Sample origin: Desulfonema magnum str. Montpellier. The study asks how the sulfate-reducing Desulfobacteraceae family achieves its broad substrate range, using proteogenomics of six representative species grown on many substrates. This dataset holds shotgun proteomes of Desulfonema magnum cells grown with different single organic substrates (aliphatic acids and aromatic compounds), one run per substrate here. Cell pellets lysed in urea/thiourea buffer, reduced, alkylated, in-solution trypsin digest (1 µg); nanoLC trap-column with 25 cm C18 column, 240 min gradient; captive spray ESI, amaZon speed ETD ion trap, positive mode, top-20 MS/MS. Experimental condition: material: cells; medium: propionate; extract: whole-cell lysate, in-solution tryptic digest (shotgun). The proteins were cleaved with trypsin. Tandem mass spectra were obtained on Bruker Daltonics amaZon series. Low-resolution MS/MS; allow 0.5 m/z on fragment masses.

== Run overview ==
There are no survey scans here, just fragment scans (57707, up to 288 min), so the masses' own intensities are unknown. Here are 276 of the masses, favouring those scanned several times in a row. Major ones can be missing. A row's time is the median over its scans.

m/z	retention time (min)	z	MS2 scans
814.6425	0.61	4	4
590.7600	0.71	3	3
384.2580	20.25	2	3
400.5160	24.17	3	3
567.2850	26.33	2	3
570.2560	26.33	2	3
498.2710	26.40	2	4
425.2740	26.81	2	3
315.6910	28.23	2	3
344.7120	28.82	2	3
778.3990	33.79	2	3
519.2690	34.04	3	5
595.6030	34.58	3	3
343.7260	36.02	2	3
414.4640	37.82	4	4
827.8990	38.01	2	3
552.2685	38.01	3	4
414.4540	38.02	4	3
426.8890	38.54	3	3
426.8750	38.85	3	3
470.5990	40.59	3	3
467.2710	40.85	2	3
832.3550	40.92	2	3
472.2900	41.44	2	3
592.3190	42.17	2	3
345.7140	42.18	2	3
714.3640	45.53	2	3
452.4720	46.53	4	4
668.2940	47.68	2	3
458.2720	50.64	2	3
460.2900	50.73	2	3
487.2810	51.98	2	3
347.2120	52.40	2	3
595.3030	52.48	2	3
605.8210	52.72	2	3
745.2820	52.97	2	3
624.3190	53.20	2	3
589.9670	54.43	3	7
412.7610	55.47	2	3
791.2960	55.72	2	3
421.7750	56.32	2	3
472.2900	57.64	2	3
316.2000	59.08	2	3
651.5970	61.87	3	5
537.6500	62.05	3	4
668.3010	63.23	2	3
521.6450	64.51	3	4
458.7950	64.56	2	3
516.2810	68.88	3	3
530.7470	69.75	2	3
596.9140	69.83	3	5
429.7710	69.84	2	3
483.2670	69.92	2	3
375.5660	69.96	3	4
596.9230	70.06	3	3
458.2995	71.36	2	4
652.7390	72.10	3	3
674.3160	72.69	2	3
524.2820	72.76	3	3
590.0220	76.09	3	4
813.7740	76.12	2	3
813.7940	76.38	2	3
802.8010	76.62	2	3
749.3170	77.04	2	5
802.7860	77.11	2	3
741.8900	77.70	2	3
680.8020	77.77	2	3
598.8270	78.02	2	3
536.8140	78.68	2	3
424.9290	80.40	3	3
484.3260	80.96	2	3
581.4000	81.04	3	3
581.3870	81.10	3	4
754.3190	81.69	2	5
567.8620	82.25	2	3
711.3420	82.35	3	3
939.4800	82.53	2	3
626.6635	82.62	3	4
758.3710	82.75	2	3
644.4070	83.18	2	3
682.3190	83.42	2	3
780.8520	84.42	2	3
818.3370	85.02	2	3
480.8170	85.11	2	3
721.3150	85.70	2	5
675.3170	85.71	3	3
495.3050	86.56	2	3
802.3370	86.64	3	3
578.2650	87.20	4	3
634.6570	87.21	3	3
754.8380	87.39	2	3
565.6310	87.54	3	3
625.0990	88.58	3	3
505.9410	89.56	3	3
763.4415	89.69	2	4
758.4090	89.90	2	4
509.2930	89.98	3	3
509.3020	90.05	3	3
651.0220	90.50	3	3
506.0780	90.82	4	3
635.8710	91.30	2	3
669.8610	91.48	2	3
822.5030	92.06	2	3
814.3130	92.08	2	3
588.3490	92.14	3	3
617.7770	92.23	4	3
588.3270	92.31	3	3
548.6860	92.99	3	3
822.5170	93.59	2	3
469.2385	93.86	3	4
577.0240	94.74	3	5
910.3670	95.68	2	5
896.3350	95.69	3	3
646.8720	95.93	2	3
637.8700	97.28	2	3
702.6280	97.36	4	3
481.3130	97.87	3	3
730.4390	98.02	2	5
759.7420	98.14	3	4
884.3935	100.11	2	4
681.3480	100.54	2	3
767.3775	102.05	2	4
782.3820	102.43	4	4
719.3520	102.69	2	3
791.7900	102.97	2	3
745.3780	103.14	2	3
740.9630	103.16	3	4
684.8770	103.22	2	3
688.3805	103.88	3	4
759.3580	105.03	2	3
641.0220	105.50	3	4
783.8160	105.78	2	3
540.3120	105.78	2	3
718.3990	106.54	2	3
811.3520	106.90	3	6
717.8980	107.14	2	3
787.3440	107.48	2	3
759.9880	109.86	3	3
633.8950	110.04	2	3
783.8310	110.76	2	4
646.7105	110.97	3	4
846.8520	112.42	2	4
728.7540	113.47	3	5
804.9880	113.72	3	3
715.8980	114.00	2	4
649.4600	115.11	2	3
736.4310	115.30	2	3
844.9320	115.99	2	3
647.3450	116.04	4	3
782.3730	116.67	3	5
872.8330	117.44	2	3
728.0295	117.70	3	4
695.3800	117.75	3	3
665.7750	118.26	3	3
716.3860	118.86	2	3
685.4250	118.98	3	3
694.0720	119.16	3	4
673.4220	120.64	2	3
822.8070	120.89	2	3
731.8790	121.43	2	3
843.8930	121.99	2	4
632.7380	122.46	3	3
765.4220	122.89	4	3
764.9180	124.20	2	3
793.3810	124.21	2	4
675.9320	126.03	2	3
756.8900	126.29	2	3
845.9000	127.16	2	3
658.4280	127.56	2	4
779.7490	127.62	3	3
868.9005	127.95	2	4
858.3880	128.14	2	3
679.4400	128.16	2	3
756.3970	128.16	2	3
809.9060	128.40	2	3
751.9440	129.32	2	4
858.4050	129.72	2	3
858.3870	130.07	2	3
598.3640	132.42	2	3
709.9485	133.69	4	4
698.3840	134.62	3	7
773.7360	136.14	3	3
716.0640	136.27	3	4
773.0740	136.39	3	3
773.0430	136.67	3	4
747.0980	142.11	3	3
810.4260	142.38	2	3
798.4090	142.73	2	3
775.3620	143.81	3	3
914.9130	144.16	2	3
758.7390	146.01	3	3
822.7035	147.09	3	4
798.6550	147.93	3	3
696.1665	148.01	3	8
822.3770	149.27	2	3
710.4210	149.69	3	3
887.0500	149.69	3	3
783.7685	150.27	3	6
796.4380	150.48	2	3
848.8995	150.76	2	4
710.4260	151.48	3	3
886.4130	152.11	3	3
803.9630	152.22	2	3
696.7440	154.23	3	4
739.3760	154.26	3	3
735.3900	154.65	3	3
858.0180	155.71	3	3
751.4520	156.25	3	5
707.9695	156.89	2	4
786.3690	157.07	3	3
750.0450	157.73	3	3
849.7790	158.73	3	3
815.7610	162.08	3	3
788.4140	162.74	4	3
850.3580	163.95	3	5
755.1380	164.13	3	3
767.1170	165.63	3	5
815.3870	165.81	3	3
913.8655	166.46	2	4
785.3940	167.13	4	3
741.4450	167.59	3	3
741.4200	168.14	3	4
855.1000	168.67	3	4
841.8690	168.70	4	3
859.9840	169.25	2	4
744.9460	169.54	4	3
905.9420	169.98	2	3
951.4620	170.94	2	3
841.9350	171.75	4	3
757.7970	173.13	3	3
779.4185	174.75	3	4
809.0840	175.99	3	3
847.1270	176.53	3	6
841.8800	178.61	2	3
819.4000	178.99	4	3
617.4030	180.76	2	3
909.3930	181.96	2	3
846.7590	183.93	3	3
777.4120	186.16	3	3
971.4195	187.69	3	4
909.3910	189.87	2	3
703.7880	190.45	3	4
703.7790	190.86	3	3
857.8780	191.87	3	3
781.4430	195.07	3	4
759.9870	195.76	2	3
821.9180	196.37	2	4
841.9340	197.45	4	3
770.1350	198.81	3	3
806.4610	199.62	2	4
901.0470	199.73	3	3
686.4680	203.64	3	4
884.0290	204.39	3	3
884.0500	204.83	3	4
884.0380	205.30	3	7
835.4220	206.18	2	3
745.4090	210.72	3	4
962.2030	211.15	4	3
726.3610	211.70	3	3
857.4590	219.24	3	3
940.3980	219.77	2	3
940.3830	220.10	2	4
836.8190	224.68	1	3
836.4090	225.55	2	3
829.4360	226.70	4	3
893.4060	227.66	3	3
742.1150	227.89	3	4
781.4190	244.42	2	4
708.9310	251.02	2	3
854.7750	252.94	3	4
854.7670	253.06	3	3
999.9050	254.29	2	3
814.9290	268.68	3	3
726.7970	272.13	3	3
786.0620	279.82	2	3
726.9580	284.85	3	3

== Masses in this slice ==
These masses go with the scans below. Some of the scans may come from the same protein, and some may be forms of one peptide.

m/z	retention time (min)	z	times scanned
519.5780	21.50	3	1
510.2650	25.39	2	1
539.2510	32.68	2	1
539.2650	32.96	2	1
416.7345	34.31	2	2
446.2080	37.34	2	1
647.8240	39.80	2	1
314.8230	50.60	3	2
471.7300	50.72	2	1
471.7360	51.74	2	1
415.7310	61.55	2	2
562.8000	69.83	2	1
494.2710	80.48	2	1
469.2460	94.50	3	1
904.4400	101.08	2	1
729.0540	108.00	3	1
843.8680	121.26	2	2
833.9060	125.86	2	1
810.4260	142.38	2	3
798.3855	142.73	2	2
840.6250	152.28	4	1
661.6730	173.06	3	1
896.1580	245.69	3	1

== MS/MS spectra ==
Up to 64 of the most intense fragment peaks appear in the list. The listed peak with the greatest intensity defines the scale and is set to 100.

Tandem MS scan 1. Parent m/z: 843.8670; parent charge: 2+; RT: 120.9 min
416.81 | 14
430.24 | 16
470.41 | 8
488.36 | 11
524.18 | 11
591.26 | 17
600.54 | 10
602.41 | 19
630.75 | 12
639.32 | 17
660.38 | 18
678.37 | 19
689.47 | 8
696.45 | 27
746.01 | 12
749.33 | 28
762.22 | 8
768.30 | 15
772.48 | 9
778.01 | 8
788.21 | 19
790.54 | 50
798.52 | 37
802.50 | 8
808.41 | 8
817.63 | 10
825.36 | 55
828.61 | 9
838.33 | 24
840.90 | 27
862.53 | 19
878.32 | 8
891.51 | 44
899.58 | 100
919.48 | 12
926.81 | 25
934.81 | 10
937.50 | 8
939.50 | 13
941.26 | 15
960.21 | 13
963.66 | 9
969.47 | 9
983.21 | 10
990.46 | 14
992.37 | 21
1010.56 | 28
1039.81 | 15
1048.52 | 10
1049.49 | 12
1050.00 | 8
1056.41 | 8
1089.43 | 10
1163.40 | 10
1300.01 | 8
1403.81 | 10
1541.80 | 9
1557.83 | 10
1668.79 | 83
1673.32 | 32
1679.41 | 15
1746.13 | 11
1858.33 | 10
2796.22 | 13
Explained peaks:
- 524.18: y4
- 639.32: y5
- 768.30: y6
- 825.36: y7
- 749.33: b6
- 862.53: b7
- 919.48: b8
- 1048.52: b9
- 1163.40: b10
- 808.41: y7-NH3
- 1049.49: y9-H2O
- 602.41: b5-H2O
- 891.51: a8
Assignment: TEIFEELGEDYADR (0.90)

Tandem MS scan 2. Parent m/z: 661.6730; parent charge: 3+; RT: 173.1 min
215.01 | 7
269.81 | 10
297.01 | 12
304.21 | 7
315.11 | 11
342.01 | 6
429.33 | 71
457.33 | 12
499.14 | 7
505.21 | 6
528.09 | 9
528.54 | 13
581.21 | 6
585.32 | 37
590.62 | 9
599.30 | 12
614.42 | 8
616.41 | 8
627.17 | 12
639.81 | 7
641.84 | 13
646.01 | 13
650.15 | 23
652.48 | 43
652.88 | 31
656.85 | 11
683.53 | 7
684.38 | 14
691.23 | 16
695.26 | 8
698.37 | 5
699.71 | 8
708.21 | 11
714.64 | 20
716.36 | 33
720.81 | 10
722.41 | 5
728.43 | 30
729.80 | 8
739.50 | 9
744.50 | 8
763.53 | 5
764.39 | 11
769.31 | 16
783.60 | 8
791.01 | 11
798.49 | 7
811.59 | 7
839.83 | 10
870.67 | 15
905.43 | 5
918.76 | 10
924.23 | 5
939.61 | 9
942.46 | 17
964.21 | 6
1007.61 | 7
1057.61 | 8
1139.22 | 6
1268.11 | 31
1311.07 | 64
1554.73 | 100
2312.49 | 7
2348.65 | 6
Explained peaks:
- 429.33: y4
- 528.54: y5
- 585.32: y6
- 714.64: y7
- 1268.11: y12
- 684.38: y13^2
- 791.01: y15^2
- 716.36: b6
- 942.46: b8
- 1057.61: b9
- 699.71: b12^2
- 728.43: b13^2
- 1554.73: b14
- 315.11: y3-NH3
- 599.30: b5-H2O
- 698.37: b6-H2O
- 811.59: b7-H2O
- 691.23: b12-H2O^2
- 918.76: y17-H2O^2 or b17^2
Assignment: ELC[Carbamidomethyl]DVVLIDIVEGVPQGK (0.99)

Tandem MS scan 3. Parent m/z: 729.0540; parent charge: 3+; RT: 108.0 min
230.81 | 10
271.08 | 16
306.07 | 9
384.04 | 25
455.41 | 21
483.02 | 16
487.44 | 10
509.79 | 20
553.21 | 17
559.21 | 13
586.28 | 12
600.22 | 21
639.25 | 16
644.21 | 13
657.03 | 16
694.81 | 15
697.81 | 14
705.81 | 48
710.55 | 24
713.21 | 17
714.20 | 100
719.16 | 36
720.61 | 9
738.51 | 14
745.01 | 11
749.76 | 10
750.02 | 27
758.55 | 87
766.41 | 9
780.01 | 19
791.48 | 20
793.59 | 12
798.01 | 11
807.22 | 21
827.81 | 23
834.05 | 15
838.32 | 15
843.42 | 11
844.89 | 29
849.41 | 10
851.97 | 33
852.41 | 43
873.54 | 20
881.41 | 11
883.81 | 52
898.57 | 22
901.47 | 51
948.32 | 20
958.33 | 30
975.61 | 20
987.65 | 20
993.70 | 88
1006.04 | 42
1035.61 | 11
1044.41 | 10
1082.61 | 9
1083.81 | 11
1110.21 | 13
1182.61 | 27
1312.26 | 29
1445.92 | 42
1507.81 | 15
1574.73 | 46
Explained peaks:
- 306.07: y2
- 758.55: y6
- 873.54: y7
- 987.65: y8
- 694.81: y11^2
- 1574.73: y13
- 852.41: y14^2
- 901.47: y15^2
- 958.33: y16^2
- 639.25: y16^3
- 993.70: y17^2
- 271.08: b3
- 384.04: b4
- 898.57: b9
- 1035.61: b10
- 600.22: b11^2
- 657.03: b12^2
- 714.20: b13^2
- 827.81: b15^2
- 883.81: b16^2
- 1006.04: b18^2
- 455.41: a5
Assignment: AQAIVQSVTHYNDPEILMR (0.99)

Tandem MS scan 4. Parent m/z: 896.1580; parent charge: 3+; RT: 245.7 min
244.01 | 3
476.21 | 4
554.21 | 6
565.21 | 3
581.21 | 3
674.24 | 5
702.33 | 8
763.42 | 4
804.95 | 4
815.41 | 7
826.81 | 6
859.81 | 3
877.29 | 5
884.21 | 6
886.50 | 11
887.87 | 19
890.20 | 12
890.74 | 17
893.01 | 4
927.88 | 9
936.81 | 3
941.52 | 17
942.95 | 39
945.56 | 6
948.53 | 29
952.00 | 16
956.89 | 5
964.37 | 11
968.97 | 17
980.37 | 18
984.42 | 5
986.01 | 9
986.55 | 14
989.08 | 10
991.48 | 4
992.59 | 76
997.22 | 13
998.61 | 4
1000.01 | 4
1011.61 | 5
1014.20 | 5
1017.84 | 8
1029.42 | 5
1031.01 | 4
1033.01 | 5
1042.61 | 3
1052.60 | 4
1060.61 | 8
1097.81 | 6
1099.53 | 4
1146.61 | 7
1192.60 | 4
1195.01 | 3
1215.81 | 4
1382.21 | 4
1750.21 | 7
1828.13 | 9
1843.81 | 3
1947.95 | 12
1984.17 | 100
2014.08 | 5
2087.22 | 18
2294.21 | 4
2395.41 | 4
Explained peaks:
- 476.21: y4
- 702.33: y6
- 948.53: y8
- 980.37: y18^2
- 941.52: b9
- 998.61: b10
- 1097.81: b11
- 804.95: b16^2
- 942.95: b18^2
- 1984.17: b19
- 992.59: b19^2
- 1060.61: y9-NH3
- 890.20: p-H2O^3
Assignment: APIFQVADVGVVADILEFVPELSEK with an M+1 precursor (0.90)

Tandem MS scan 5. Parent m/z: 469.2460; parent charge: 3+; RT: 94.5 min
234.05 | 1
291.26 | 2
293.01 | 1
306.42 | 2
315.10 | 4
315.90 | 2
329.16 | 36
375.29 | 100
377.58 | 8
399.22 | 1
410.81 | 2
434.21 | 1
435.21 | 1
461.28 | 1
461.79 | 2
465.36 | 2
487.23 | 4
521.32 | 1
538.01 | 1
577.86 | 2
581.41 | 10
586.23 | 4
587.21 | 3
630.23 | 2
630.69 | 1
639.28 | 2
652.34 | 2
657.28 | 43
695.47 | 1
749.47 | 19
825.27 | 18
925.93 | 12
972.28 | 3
Explained peaks:
- 749.47: y7
- 315.10: b3
- 657.28: b6
- 329.16: b6^2
- 377.58: b7-NH3^2
- 375.29: y3 or y7^2
Assignment: QADDKVLSSSIDK (0.55)

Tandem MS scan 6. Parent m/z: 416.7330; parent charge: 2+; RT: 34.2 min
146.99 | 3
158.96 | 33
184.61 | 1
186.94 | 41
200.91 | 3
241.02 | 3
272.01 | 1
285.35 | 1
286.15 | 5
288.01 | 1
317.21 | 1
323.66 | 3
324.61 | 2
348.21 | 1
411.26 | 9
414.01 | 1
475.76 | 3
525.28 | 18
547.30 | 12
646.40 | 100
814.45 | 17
Explained peaks:
- 146.99: y1
- 317.21: y3
- 547.30: y5
- 646.40: y6
- 323.66: y6^2
- 186.94: b2
- 286.15: b3
- 158.96: a2
Assignment: SVVTEVAK (0.98)

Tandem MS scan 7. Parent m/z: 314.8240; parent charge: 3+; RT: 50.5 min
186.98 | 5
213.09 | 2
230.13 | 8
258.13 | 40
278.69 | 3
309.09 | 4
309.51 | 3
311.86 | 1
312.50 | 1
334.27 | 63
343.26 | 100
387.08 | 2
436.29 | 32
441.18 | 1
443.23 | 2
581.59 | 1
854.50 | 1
Explained peaks:
- 443.23: y3
- 278.69: y4^2
- 343.26: y5^2
- 436.29: y6^2
- 258.13: b2
- 334.27: y5-H2O^2
- 230.13: a2
- 309.09: p-H2O^3
Assignment: AWEIMHR (0.99)

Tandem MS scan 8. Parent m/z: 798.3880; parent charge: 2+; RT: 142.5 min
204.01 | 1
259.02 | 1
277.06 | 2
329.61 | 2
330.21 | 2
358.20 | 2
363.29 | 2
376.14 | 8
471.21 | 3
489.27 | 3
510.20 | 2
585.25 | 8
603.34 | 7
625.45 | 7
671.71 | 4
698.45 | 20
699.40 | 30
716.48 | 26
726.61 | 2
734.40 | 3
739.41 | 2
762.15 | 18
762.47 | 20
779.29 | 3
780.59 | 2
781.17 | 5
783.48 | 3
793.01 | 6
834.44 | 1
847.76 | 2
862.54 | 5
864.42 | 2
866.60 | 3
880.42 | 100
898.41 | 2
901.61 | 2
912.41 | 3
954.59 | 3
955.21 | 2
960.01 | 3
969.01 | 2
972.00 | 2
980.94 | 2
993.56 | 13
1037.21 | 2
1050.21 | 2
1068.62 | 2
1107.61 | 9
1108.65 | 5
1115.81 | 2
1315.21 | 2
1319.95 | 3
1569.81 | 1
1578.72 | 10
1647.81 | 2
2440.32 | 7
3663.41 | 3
Explained peaks:
- 363.29: y3
- 625.45: y5
- 783.48: y7
- 880.42: y8
- 993.56: y9
- 1107.61: y10
- 1319.95: y12
- 277.06: b2
- 376.14: b3
- 489.27: b4
- 603.34: b5
- 716.48: b6
- 862.54: y8-H2O
- 358.20: b3-H2O
- 471.21: b4-H2O
- 585.25: b5-H2O
- 698.45: b6-H2O
- 699.40: b6-NH3
- 954.59: b9-NH3
- 1068.62: b10-H2O
- 1108.65: y10 isotope
Assignment: EFVINLPGTDFTDK (0.99)

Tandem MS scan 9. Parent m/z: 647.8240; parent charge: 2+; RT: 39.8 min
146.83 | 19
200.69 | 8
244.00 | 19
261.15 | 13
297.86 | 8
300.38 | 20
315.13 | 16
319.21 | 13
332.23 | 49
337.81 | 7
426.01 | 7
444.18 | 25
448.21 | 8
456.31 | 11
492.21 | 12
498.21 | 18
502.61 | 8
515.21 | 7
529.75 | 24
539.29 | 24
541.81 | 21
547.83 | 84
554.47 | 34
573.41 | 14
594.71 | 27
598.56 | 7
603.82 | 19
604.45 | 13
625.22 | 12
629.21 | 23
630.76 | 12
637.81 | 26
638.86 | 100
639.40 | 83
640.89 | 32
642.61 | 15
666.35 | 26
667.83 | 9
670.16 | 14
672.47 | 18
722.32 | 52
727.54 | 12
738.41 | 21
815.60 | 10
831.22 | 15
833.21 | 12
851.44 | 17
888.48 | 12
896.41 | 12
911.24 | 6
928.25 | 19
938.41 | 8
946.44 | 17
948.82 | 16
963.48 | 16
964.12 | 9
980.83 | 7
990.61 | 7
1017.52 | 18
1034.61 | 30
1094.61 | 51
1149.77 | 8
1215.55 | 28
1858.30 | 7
Explained peaks:
- 261.15: y2
- 332.23: y3
- 722.32: y6
- 851.44: y7
- 1094.61: y9
- 547.83: y9^2
- 598.56: y10^2
- 315.13: b3
- 444.18: b4
- 573.41: b5
- 963.48: b8
- 1034.61: b9
- 244.00: y2-NH3
- 670.16: b6-NH3
- 946.44: b8-NH3
- 1017.52: b9-NH3
- 638.86: p-H2O^2
Assignment: VTNEENYIANK (0.99)

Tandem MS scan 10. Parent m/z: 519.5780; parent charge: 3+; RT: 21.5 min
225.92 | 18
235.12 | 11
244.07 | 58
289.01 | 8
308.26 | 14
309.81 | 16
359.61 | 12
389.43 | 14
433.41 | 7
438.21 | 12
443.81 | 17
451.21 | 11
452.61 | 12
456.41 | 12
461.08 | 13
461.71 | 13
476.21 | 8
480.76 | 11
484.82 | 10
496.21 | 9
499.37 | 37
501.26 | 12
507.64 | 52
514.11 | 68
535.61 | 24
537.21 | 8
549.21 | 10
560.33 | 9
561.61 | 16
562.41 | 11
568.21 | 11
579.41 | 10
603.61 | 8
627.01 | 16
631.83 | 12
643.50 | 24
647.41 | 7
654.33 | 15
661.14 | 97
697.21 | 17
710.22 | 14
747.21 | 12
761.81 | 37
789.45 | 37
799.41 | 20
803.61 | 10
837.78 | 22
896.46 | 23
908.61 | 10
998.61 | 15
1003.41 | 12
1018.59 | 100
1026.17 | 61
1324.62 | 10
Explained peaks:
- 654.33: y6
- 896.46: y9
- 499.37: y10^2
- 549.21: y11^2
- 710.22: y14^2
- 461.08: b4
- 560.33: b5
- 661.14: b6
- 359.61: b7^2
- 789.45: b8
- 452.61: b9^2
- 480.76: b10^2
- 627.01: b12^2
- 235.12: b2-H2O
- 433.41: a4
Assignment: HDAHVTGANGYEASK (0.99)

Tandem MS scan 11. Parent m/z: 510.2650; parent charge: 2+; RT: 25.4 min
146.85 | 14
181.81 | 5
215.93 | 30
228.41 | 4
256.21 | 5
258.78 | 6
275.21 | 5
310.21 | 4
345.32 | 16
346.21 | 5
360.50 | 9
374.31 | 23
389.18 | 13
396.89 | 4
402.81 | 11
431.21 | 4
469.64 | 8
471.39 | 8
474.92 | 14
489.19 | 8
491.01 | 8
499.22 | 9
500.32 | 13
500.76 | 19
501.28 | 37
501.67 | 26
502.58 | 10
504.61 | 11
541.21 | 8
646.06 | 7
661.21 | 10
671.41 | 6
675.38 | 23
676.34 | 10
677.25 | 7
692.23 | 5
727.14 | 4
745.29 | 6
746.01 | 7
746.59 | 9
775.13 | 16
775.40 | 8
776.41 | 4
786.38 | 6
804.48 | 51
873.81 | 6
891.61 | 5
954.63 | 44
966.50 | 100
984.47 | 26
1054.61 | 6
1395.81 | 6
Explained peaks:
- 146.85: y1
- 275.21: y2
- 374.31: y3
- 489.19: y4
- 675.38: y5
- 804.48: y6
- 402.81: y6^2
- 215.93: b2
- 345.32: b3
- 646.06: b5
- 745.29: b6
- 471.39: y4-H2O
- 786.38: y6-H2O
- 727.14: b6-H2O
- 501.28: p-H2O^2
- 676.34: y5 isotope
Assignment: SQEWDVKK (0.99)

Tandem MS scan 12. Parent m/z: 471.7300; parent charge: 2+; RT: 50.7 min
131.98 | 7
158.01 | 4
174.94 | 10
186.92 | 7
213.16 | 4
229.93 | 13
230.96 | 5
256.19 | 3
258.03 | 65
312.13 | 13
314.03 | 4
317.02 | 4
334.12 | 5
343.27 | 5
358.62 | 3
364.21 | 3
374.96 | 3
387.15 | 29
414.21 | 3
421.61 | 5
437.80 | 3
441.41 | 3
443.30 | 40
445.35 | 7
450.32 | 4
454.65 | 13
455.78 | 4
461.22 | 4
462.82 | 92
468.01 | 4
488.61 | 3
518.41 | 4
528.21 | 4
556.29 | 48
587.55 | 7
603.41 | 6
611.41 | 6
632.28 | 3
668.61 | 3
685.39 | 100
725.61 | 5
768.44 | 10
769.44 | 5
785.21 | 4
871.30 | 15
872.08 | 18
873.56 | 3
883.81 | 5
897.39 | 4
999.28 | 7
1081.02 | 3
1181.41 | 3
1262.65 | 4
The same neutral mass as scan 7, in a different charge state and at about the same time. The peaks in common include scan 7's b2, y3 and y5^2.
Explained peaks:
- 174.94: y1
- 312.13: y2
- 443.30: y3
- 556.29: y4
- 685.39: y5
- 343.27: y5^2
- 871.30: y6
- 258.03: b2
- 387.15: b3
- 768.44: b6
- 158.01: y1-NH3
- 229.93: a2
- 462.82: p-H2O^2
- 769.44: b6 isotope
Assignment: AWEIMHR (0.99)

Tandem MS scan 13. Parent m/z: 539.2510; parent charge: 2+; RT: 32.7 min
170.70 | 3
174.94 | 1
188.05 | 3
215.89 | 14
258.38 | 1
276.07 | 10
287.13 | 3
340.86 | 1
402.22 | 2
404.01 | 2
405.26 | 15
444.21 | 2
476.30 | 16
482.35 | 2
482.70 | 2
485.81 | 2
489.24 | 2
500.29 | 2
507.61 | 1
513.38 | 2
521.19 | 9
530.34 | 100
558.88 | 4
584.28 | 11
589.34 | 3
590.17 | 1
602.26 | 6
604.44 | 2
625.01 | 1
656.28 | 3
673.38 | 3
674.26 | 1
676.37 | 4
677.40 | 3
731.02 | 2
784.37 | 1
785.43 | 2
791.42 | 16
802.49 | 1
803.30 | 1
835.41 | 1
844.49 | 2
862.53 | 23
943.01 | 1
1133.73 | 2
Explained peaks:
- 276.07: y2
- 405.26: y3
- 476.30: y4
- 589.34: y5
- 676.37: y6
- 791.42: y7
- 862.53: y8
- 287.13: b3
- 489.24: b5
- 602.26: b6
- 673.38: b7
- 584.28: b6-H2O
- 656.28: b7-NH3
- 188.05: a2
- 530.34: p-H2O^2
- 590.17: y5 isotope
- 674.26: b7 isotope
Assignment: NTADSLAETR (0.99)

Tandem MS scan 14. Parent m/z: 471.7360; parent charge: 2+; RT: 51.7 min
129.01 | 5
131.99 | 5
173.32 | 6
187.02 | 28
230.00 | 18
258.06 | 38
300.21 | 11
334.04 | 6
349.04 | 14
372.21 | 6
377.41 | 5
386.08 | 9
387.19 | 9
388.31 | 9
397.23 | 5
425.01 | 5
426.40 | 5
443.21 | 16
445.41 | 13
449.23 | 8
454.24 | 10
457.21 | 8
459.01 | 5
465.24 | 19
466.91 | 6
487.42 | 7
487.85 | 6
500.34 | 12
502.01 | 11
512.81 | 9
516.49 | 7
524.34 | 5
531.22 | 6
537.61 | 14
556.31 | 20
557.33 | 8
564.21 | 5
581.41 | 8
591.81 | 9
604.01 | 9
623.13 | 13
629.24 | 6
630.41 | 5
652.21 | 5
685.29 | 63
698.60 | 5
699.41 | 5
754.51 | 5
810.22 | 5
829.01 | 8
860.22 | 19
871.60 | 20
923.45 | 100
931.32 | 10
Same precursor as scan 12. Recurring here: scan 12's b2, b3, y3, y4, y5 and y6.
Explained peaks:
- 443.21: y3
- 556.31: y4
- 685.29: y5
- 871.60: y6
- 258.06: b2
- 387.19: b3
- 500.34: b4
- 230.00: a2
- 557.33: y4 isotope
Assignment: AWEIMHR (0.90)

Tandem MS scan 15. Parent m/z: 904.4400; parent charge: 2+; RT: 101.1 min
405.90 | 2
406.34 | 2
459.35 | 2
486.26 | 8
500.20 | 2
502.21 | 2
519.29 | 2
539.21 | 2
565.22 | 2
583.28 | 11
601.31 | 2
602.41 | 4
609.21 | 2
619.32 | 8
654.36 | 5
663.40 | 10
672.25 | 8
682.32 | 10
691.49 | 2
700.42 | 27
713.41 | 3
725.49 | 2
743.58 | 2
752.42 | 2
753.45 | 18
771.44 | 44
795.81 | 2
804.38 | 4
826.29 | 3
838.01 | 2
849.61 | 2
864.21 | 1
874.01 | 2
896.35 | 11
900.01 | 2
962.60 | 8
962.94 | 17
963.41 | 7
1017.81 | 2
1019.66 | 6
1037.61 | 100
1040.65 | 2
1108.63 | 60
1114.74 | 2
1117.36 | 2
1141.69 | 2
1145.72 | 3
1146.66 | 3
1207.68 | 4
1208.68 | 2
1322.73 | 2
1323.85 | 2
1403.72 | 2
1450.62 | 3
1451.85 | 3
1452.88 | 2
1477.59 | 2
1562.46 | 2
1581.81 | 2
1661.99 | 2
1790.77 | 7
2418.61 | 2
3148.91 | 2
Explained peaks:
- 406.34: y3
- 519.29: y4
- 663.40: y6
- 826.29: y7
- 1037.61: y9
- 1108.63: y10
- 1207.68: y11
- 1322.73: y12
- 804.38: y15^2
- 486.26: b5
- 601.31: b6
- 700.42: b7
- 771.44: b8
- 1145.72: b11
- 1661.99: b16
- 502.21: y4-NH3
- 1019.66: y9-H2O
- 583.28: b6-H2O
- 682.32: b7-H2O
- 753.45: b8-H2O
- 672.25: a7
- 896.35: p-NH3^2
- 1146.66: b11 isotope
- 1208.68: y11 isotope
- 1323.85: y12 isotope
Assignment: VTGVEDVAPNYGSLC[Carbamidomethyl]VK (0.99)

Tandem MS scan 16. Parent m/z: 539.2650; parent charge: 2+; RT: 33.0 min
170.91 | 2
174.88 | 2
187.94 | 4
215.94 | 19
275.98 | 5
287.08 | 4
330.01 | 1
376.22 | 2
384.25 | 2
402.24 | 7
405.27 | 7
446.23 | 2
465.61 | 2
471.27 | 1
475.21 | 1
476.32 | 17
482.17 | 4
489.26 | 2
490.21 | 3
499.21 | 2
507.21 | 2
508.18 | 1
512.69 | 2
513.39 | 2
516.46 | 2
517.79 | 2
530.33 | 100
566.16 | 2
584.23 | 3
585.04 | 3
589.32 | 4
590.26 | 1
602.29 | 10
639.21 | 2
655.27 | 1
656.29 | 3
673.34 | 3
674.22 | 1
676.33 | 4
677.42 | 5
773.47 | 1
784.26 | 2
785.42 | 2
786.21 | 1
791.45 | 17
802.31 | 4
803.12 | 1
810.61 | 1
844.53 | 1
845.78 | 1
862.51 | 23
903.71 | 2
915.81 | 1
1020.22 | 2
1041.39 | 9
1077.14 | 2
Same precursor as scan 13 and at about the same time. Shared peaks include scan 13's b7, y2, y3, y4, y5, y6, y7 and y8.
Explained peaks:
- 275.98: y2
- 405.27: y3
- 476.32: y4
- 589.32: y5
- 676.33: y6
- 791.45: y7
- 862.51: y8
- 482.17: y9^2
- 215.94: b2
- 287.08: b3
- 402.24: b4
- 489.26: b5
- 602.29: b6
- 673.34: b7
- 802.31: b8
- 584.23: b6-H2O
- 656.29: b7-NH3
- 785.42: b8-NH3
- 187.94: a2
- 530.33: p-H2O^2
- 590.26: y5 isotope
- 674.22: b7 isotope
- 803.12: b8 isotope
Assignment: NTADSLAETR (0.99)

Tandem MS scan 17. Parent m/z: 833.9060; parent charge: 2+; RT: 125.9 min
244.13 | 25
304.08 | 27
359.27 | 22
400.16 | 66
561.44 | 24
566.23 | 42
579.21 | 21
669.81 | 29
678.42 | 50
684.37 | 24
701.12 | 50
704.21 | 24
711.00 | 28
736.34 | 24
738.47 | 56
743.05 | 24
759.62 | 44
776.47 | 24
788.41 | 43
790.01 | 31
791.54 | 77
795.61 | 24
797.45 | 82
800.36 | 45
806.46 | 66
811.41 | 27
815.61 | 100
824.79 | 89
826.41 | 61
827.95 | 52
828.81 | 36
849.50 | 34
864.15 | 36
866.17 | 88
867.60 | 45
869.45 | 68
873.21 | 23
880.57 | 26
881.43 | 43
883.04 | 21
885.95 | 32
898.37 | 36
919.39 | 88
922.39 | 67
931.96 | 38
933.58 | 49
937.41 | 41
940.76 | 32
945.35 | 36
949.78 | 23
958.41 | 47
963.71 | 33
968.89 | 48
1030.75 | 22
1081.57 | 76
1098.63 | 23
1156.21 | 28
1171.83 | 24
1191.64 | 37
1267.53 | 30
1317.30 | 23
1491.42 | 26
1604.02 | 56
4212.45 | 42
Explained peaks:
- 400.16: y4
- 701.12: y7
- 800.36: y8
- 963.71: y9
- 704.21: b7
- 867.60: b8
- 1081.57: b10
- 1267.53: b12
- 684.37: y7-NH3
- 849.50: b8-H2O
- 824.79: p-H2O^2
Assignment: SGADIFLYVDGEPAGR (0.90)

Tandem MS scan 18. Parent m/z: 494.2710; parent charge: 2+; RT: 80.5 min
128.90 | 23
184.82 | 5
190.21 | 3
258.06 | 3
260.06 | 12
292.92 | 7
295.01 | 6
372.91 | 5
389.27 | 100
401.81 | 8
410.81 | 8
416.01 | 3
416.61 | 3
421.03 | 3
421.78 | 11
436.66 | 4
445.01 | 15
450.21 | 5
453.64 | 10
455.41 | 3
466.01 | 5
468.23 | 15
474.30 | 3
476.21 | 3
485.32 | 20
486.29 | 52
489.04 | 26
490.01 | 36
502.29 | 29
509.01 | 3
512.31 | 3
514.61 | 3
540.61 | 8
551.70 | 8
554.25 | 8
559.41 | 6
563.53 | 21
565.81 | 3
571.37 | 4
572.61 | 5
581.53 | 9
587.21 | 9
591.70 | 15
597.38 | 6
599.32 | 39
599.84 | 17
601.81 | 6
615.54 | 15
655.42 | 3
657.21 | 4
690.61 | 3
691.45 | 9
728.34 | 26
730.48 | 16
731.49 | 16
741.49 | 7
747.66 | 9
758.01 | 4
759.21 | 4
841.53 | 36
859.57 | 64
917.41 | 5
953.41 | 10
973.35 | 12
Explained peaks:
- 260.06: y2
- 389.27: y3
- 502.29: y4
- 615.54: y5
- 730.48: y6
- 859.57: y7
- 466.01: y8^2
- 128.90: b2
- 258.06: b3
- 486.29: b5
- 599.32: b6
- 728.34: b7
- 841.53: b8
- 597.38: y5-H2O
- 468.23: b5-H2O
- 571.37: a6
Assignment: GAEDIIEIK (0.99)

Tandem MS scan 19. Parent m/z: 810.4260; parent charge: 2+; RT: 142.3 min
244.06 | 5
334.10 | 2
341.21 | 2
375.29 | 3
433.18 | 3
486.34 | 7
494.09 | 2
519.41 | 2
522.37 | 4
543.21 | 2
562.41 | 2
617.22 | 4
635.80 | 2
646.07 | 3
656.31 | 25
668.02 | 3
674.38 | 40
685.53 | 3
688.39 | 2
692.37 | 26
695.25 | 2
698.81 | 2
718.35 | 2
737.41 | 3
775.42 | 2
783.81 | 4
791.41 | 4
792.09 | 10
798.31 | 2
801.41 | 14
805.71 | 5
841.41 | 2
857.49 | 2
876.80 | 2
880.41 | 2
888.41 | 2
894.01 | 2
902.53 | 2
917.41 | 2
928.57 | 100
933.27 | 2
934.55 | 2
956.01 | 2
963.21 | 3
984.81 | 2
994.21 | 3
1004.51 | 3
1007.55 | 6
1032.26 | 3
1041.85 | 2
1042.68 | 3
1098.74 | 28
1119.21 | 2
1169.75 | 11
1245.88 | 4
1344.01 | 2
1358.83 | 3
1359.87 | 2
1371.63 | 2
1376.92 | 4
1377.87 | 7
Explained peaks:
- 244.06: y2
- 375.29: y3
- 617.22: y5
- 928.57: y8
- 1041.85: y9
- 1098.74: y10
- 1169.75: y11
- 685.53: y13^2
- 522.37: b5
- 692.37: b7
- 902.53: b9
- 1245.88: b12
- 1376.92: b13
- 433.18: b4-H2O
- 674.38: b7-H2O
- 1358.83: b13-H2O
- 801.41: p-H2O^2
- 1359.87: b13-H2O isotope
Assignment: YSTVAGIPITELMPK (0.99)

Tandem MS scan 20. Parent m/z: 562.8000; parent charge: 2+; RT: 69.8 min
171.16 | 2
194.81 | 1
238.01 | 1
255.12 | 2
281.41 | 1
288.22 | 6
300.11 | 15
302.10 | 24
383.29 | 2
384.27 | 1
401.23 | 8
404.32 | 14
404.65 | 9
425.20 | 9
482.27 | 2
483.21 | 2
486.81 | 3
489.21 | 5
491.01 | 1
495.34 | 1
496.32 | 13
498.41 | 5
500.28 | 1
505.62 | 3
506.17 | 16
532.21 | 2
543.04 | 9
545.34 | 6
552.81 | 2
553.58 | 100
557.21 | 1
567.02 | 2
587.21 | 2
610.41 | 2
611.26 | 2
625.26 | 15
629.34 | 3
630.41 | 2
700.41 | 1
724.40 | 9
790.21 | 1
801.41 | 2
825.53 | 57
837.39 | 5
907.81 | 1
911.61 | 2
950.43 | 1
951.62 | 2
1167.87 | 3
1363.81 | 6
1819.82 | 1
Explained peaks:
- 288.22: y2
- 425.20: y3
- 496.32: y4
- 625.26: y5
- 724.40: y6
- 825.53: y7
- 506.17: y8^2
- 300.11: b2
- 401.23: b3
- 500.28: b4
- 629.34: b5
- 700.41: b6
- 837.39: b7
- 404.32: y7-H2O^2
- 482.27: b4-H2O
- 611.26: b5-H2O
- 553.58: p-H2O^2
Assignment: IWTVEAHLR (0.99)

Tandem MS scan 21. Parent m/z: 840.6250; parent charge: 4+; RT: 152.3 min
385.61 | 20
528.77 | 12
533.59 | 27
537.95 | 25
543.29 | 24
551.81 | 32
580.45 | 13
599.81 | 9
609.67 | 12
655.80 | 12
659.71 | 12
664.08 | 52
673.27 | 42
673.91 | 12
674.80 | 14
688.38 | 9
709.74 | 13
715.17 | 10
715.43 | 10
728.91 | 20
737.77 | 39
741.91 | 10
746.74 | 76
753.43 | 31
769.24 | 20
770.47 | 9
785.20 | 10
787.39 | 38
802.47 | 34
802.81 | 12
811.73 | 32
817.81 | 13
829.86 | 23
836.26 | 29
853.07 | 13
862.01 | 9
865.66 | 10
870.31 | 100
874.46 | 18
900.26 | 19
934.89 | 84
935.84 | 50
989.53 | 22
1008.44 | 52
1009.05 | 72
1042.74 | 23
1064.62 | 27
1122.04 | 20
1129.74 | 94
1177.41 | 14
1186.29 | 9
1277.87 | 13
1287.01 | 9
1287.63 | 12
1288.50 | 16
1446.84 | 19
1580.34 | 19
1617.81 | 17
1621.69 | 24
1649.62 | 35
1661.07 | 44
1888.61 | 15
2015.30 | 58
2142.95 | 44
Explained peaks:
- 870.31: y16^2
- 580.45: y16^3
- 934.89: y17^2
- 1008.44: y18^2
- 2142.95: y19
- 715.17: y19^3
- 1129.74: y20^2
- 753.43: y20^3
- 1186.29: y21^2
- 1287.01: y23^2
- 688.38: b6
- 787.39: b7
- 874.46: b8
- 989.53: b9
- 551.81: b10^2
- 609.67: b11^2
- 673.27: b12^2
- 746.74: b13^2
- 1621.69: b14
- 811.73: b14^2
- 769.24: b7-H2O
- 836.26: p-H2O^4
Assignment: GMHFNTVSDIDQFEPFSAMFPDNKDALASK (0.90)

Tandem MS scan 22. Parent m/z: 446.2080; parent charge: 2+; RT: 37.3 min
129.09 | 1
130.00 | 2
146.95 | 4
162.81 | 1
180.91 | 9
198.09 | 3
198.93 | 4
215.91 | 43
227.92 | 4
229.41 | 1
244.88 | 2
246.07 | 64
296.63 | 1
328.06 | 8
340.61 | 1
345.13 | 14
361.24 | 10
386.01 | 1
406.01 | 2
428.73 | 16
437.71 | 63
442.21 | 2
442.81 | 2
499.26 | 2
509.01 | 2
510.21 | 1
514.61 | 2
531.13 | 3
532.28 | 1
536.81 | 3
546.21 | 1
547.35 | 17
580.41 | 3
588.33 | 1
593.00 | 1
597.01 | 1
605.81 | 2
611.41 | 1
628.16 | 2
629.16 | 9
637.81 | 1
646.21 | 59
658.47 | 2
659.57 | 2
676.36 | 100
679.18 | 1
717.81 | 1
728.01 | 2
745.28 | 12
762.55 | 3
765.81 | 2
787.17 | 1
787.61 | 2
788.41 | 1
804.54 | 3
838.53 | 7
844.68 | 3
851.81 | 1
Relative to scan 11, this peptide measures about 128.11 Da lighter. The peaks in common include that scan's b2, b3, b5, b6 and y1. Moved by the same mass: that scan's y3 to 246.07 (y2 here), y4 to 361.24 (y3 here), y5 to 547.35 (y4 here), y6 to 676.36 (y5 here).
Explained peaks:
- 146.95: y1
- 246.07: y2
- 361.24: y3
- 547.35: y4
- 676.36: y5
- 804.54: y6
- 215.91: b2
- 345.13: b3
- 531.13: b4
- 646.21: b5
- 745.28: b6
- 130.00: y1-NH3
- 658.47: y5-H2O
- 198.09: b2-H2O
- 198.93: b2-NH3
- 328.06: b3-NH3
- 629.16: b5-NH3
- 532.28: b4 isotope
Assignment: SQEWDVK (0.99)

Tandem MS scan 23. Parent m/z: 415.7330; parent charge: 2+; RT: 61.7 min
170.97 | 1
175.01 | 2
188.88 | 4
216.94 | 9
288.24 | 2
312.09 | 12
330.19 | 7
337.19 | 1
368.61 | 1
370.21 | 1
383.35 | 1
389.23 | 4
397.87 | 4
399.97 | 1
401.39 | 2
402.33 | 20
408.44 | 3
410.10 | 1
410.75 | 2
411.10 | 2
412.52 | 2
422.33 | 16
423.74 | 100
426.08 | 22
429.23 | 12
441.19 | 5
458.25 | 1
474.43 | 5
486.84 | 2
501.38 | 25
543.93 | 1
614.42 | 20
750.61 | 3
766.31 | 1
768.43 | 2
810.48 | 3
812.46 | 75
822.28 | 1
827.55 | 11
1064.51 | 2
Explained peaks:
- 175.01: y1
- 288.24: y2
- 402.33: y3
- 501.38: y4
- 614.42: y5
- 216.94: b2
- 330.19: b3
- 429.23: b4
- 312.09: b3-H2O
- 411.10: b4-H2O
Assignment: DTLVNIR (0.99)

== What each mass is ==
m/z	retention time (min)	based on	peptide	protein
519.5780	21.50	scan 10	HDAHVTGANGYEASK	mdh1
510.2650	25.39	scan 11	SQEWDVKK	aprA
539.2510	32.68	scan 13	NTADSLAETR	Metal-binding domain-containing protein (A0A975BS71)
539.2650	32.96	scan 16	NTADSLAETR	Metal-binding domain-containing protein (A0A975BS71)
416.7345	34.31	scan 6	SVVTEVAK	mdh1
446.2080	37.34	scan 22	SQEWDVK	aprA
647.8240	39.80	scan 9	VTNEENYIANK	Formate dehydrogenase domain-containing protein (A0A975BL60)
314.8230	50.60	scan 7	AWEIMHR	aprA
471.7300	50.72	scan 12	AWEIMHR	aprA
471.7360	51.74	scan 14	AWEIMHR	aprA
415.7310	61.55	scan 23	DTLVNIR	FMN-binding protein (A0A975GQ59)
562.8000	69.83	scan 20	IWTVEAHLR	aprA
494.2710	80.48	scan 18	GAEDIIEIK	a variant or close relative of mdh1
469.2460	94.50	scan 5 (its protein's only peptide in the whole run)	QADDKVLSSSIDK (uncertain)	Uncharacterized protein (A0A975BRI2), if the peptide is right (rests on one peptide)
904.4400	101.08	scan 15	VTGVEDVAPNYGSLC[Carbamidomethyl]VK	Formate dehydrogenase domain-containing protein (A0A975BL60)
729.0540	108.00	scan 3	AQAIVQSVTHYNDPEILMR	pdxS
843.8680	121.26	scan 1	TEIFEELGEDYADR	pnp
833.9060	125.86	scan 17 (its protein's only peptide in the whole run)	SGADIFLYVDGEPAGR	Concanavalin A-like lectin/glucanases domain-containing protein (A0A975GPV4) (rests on one peptide)
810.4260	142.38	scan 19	YSTVAGIPITELMPK	mdh1
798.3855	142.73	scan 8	EFVINLPGTDFTDK	FMN-binding protein (A0A975GQ59)
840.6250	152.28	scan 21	GMHFNTVSDIDQFEPFSAMFPDNKDALASK	FMN-binding protein (A0A975GQ59)
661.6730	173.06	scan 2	ELC[Carbamidomethyl]DVVLIDIVEGVPQGK	a variant or close relative of mdh1
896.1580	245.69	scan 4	APIFQVADVGVVADILEFVPELSEK with an M+1 precursor	Electron transfer flavoprotein (A0A975BGC6)

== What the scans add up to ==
- Scans 2, 6, 10, 18 and 19: 5 peptides of Malate dehydrogenase (mdh1, A0A975BMF4) or of its close relatives.
- Scans 7, 11, 12, 14, 20 and 22: 4 peptides of Adenylylsulfate reductase, subunit alpha (aprA, A0A975BU68). These scans cover residues 589-604 and 643-650 of its 660 residues.
- Scans 8, 21 and 23: 3 peptides of FMN-binding protein (dnm_057680, A0A975GQ59). These scans cover residues 55-61, 65-78 and 170-199 of its 202 residues.
- Scans 9 and 15: 2 peptides of Formate dehydrogenase domain-containing protein (dnm_034440, A0A975BL60). These scans cover residues 273-289 and 350-360 of its 377 residues.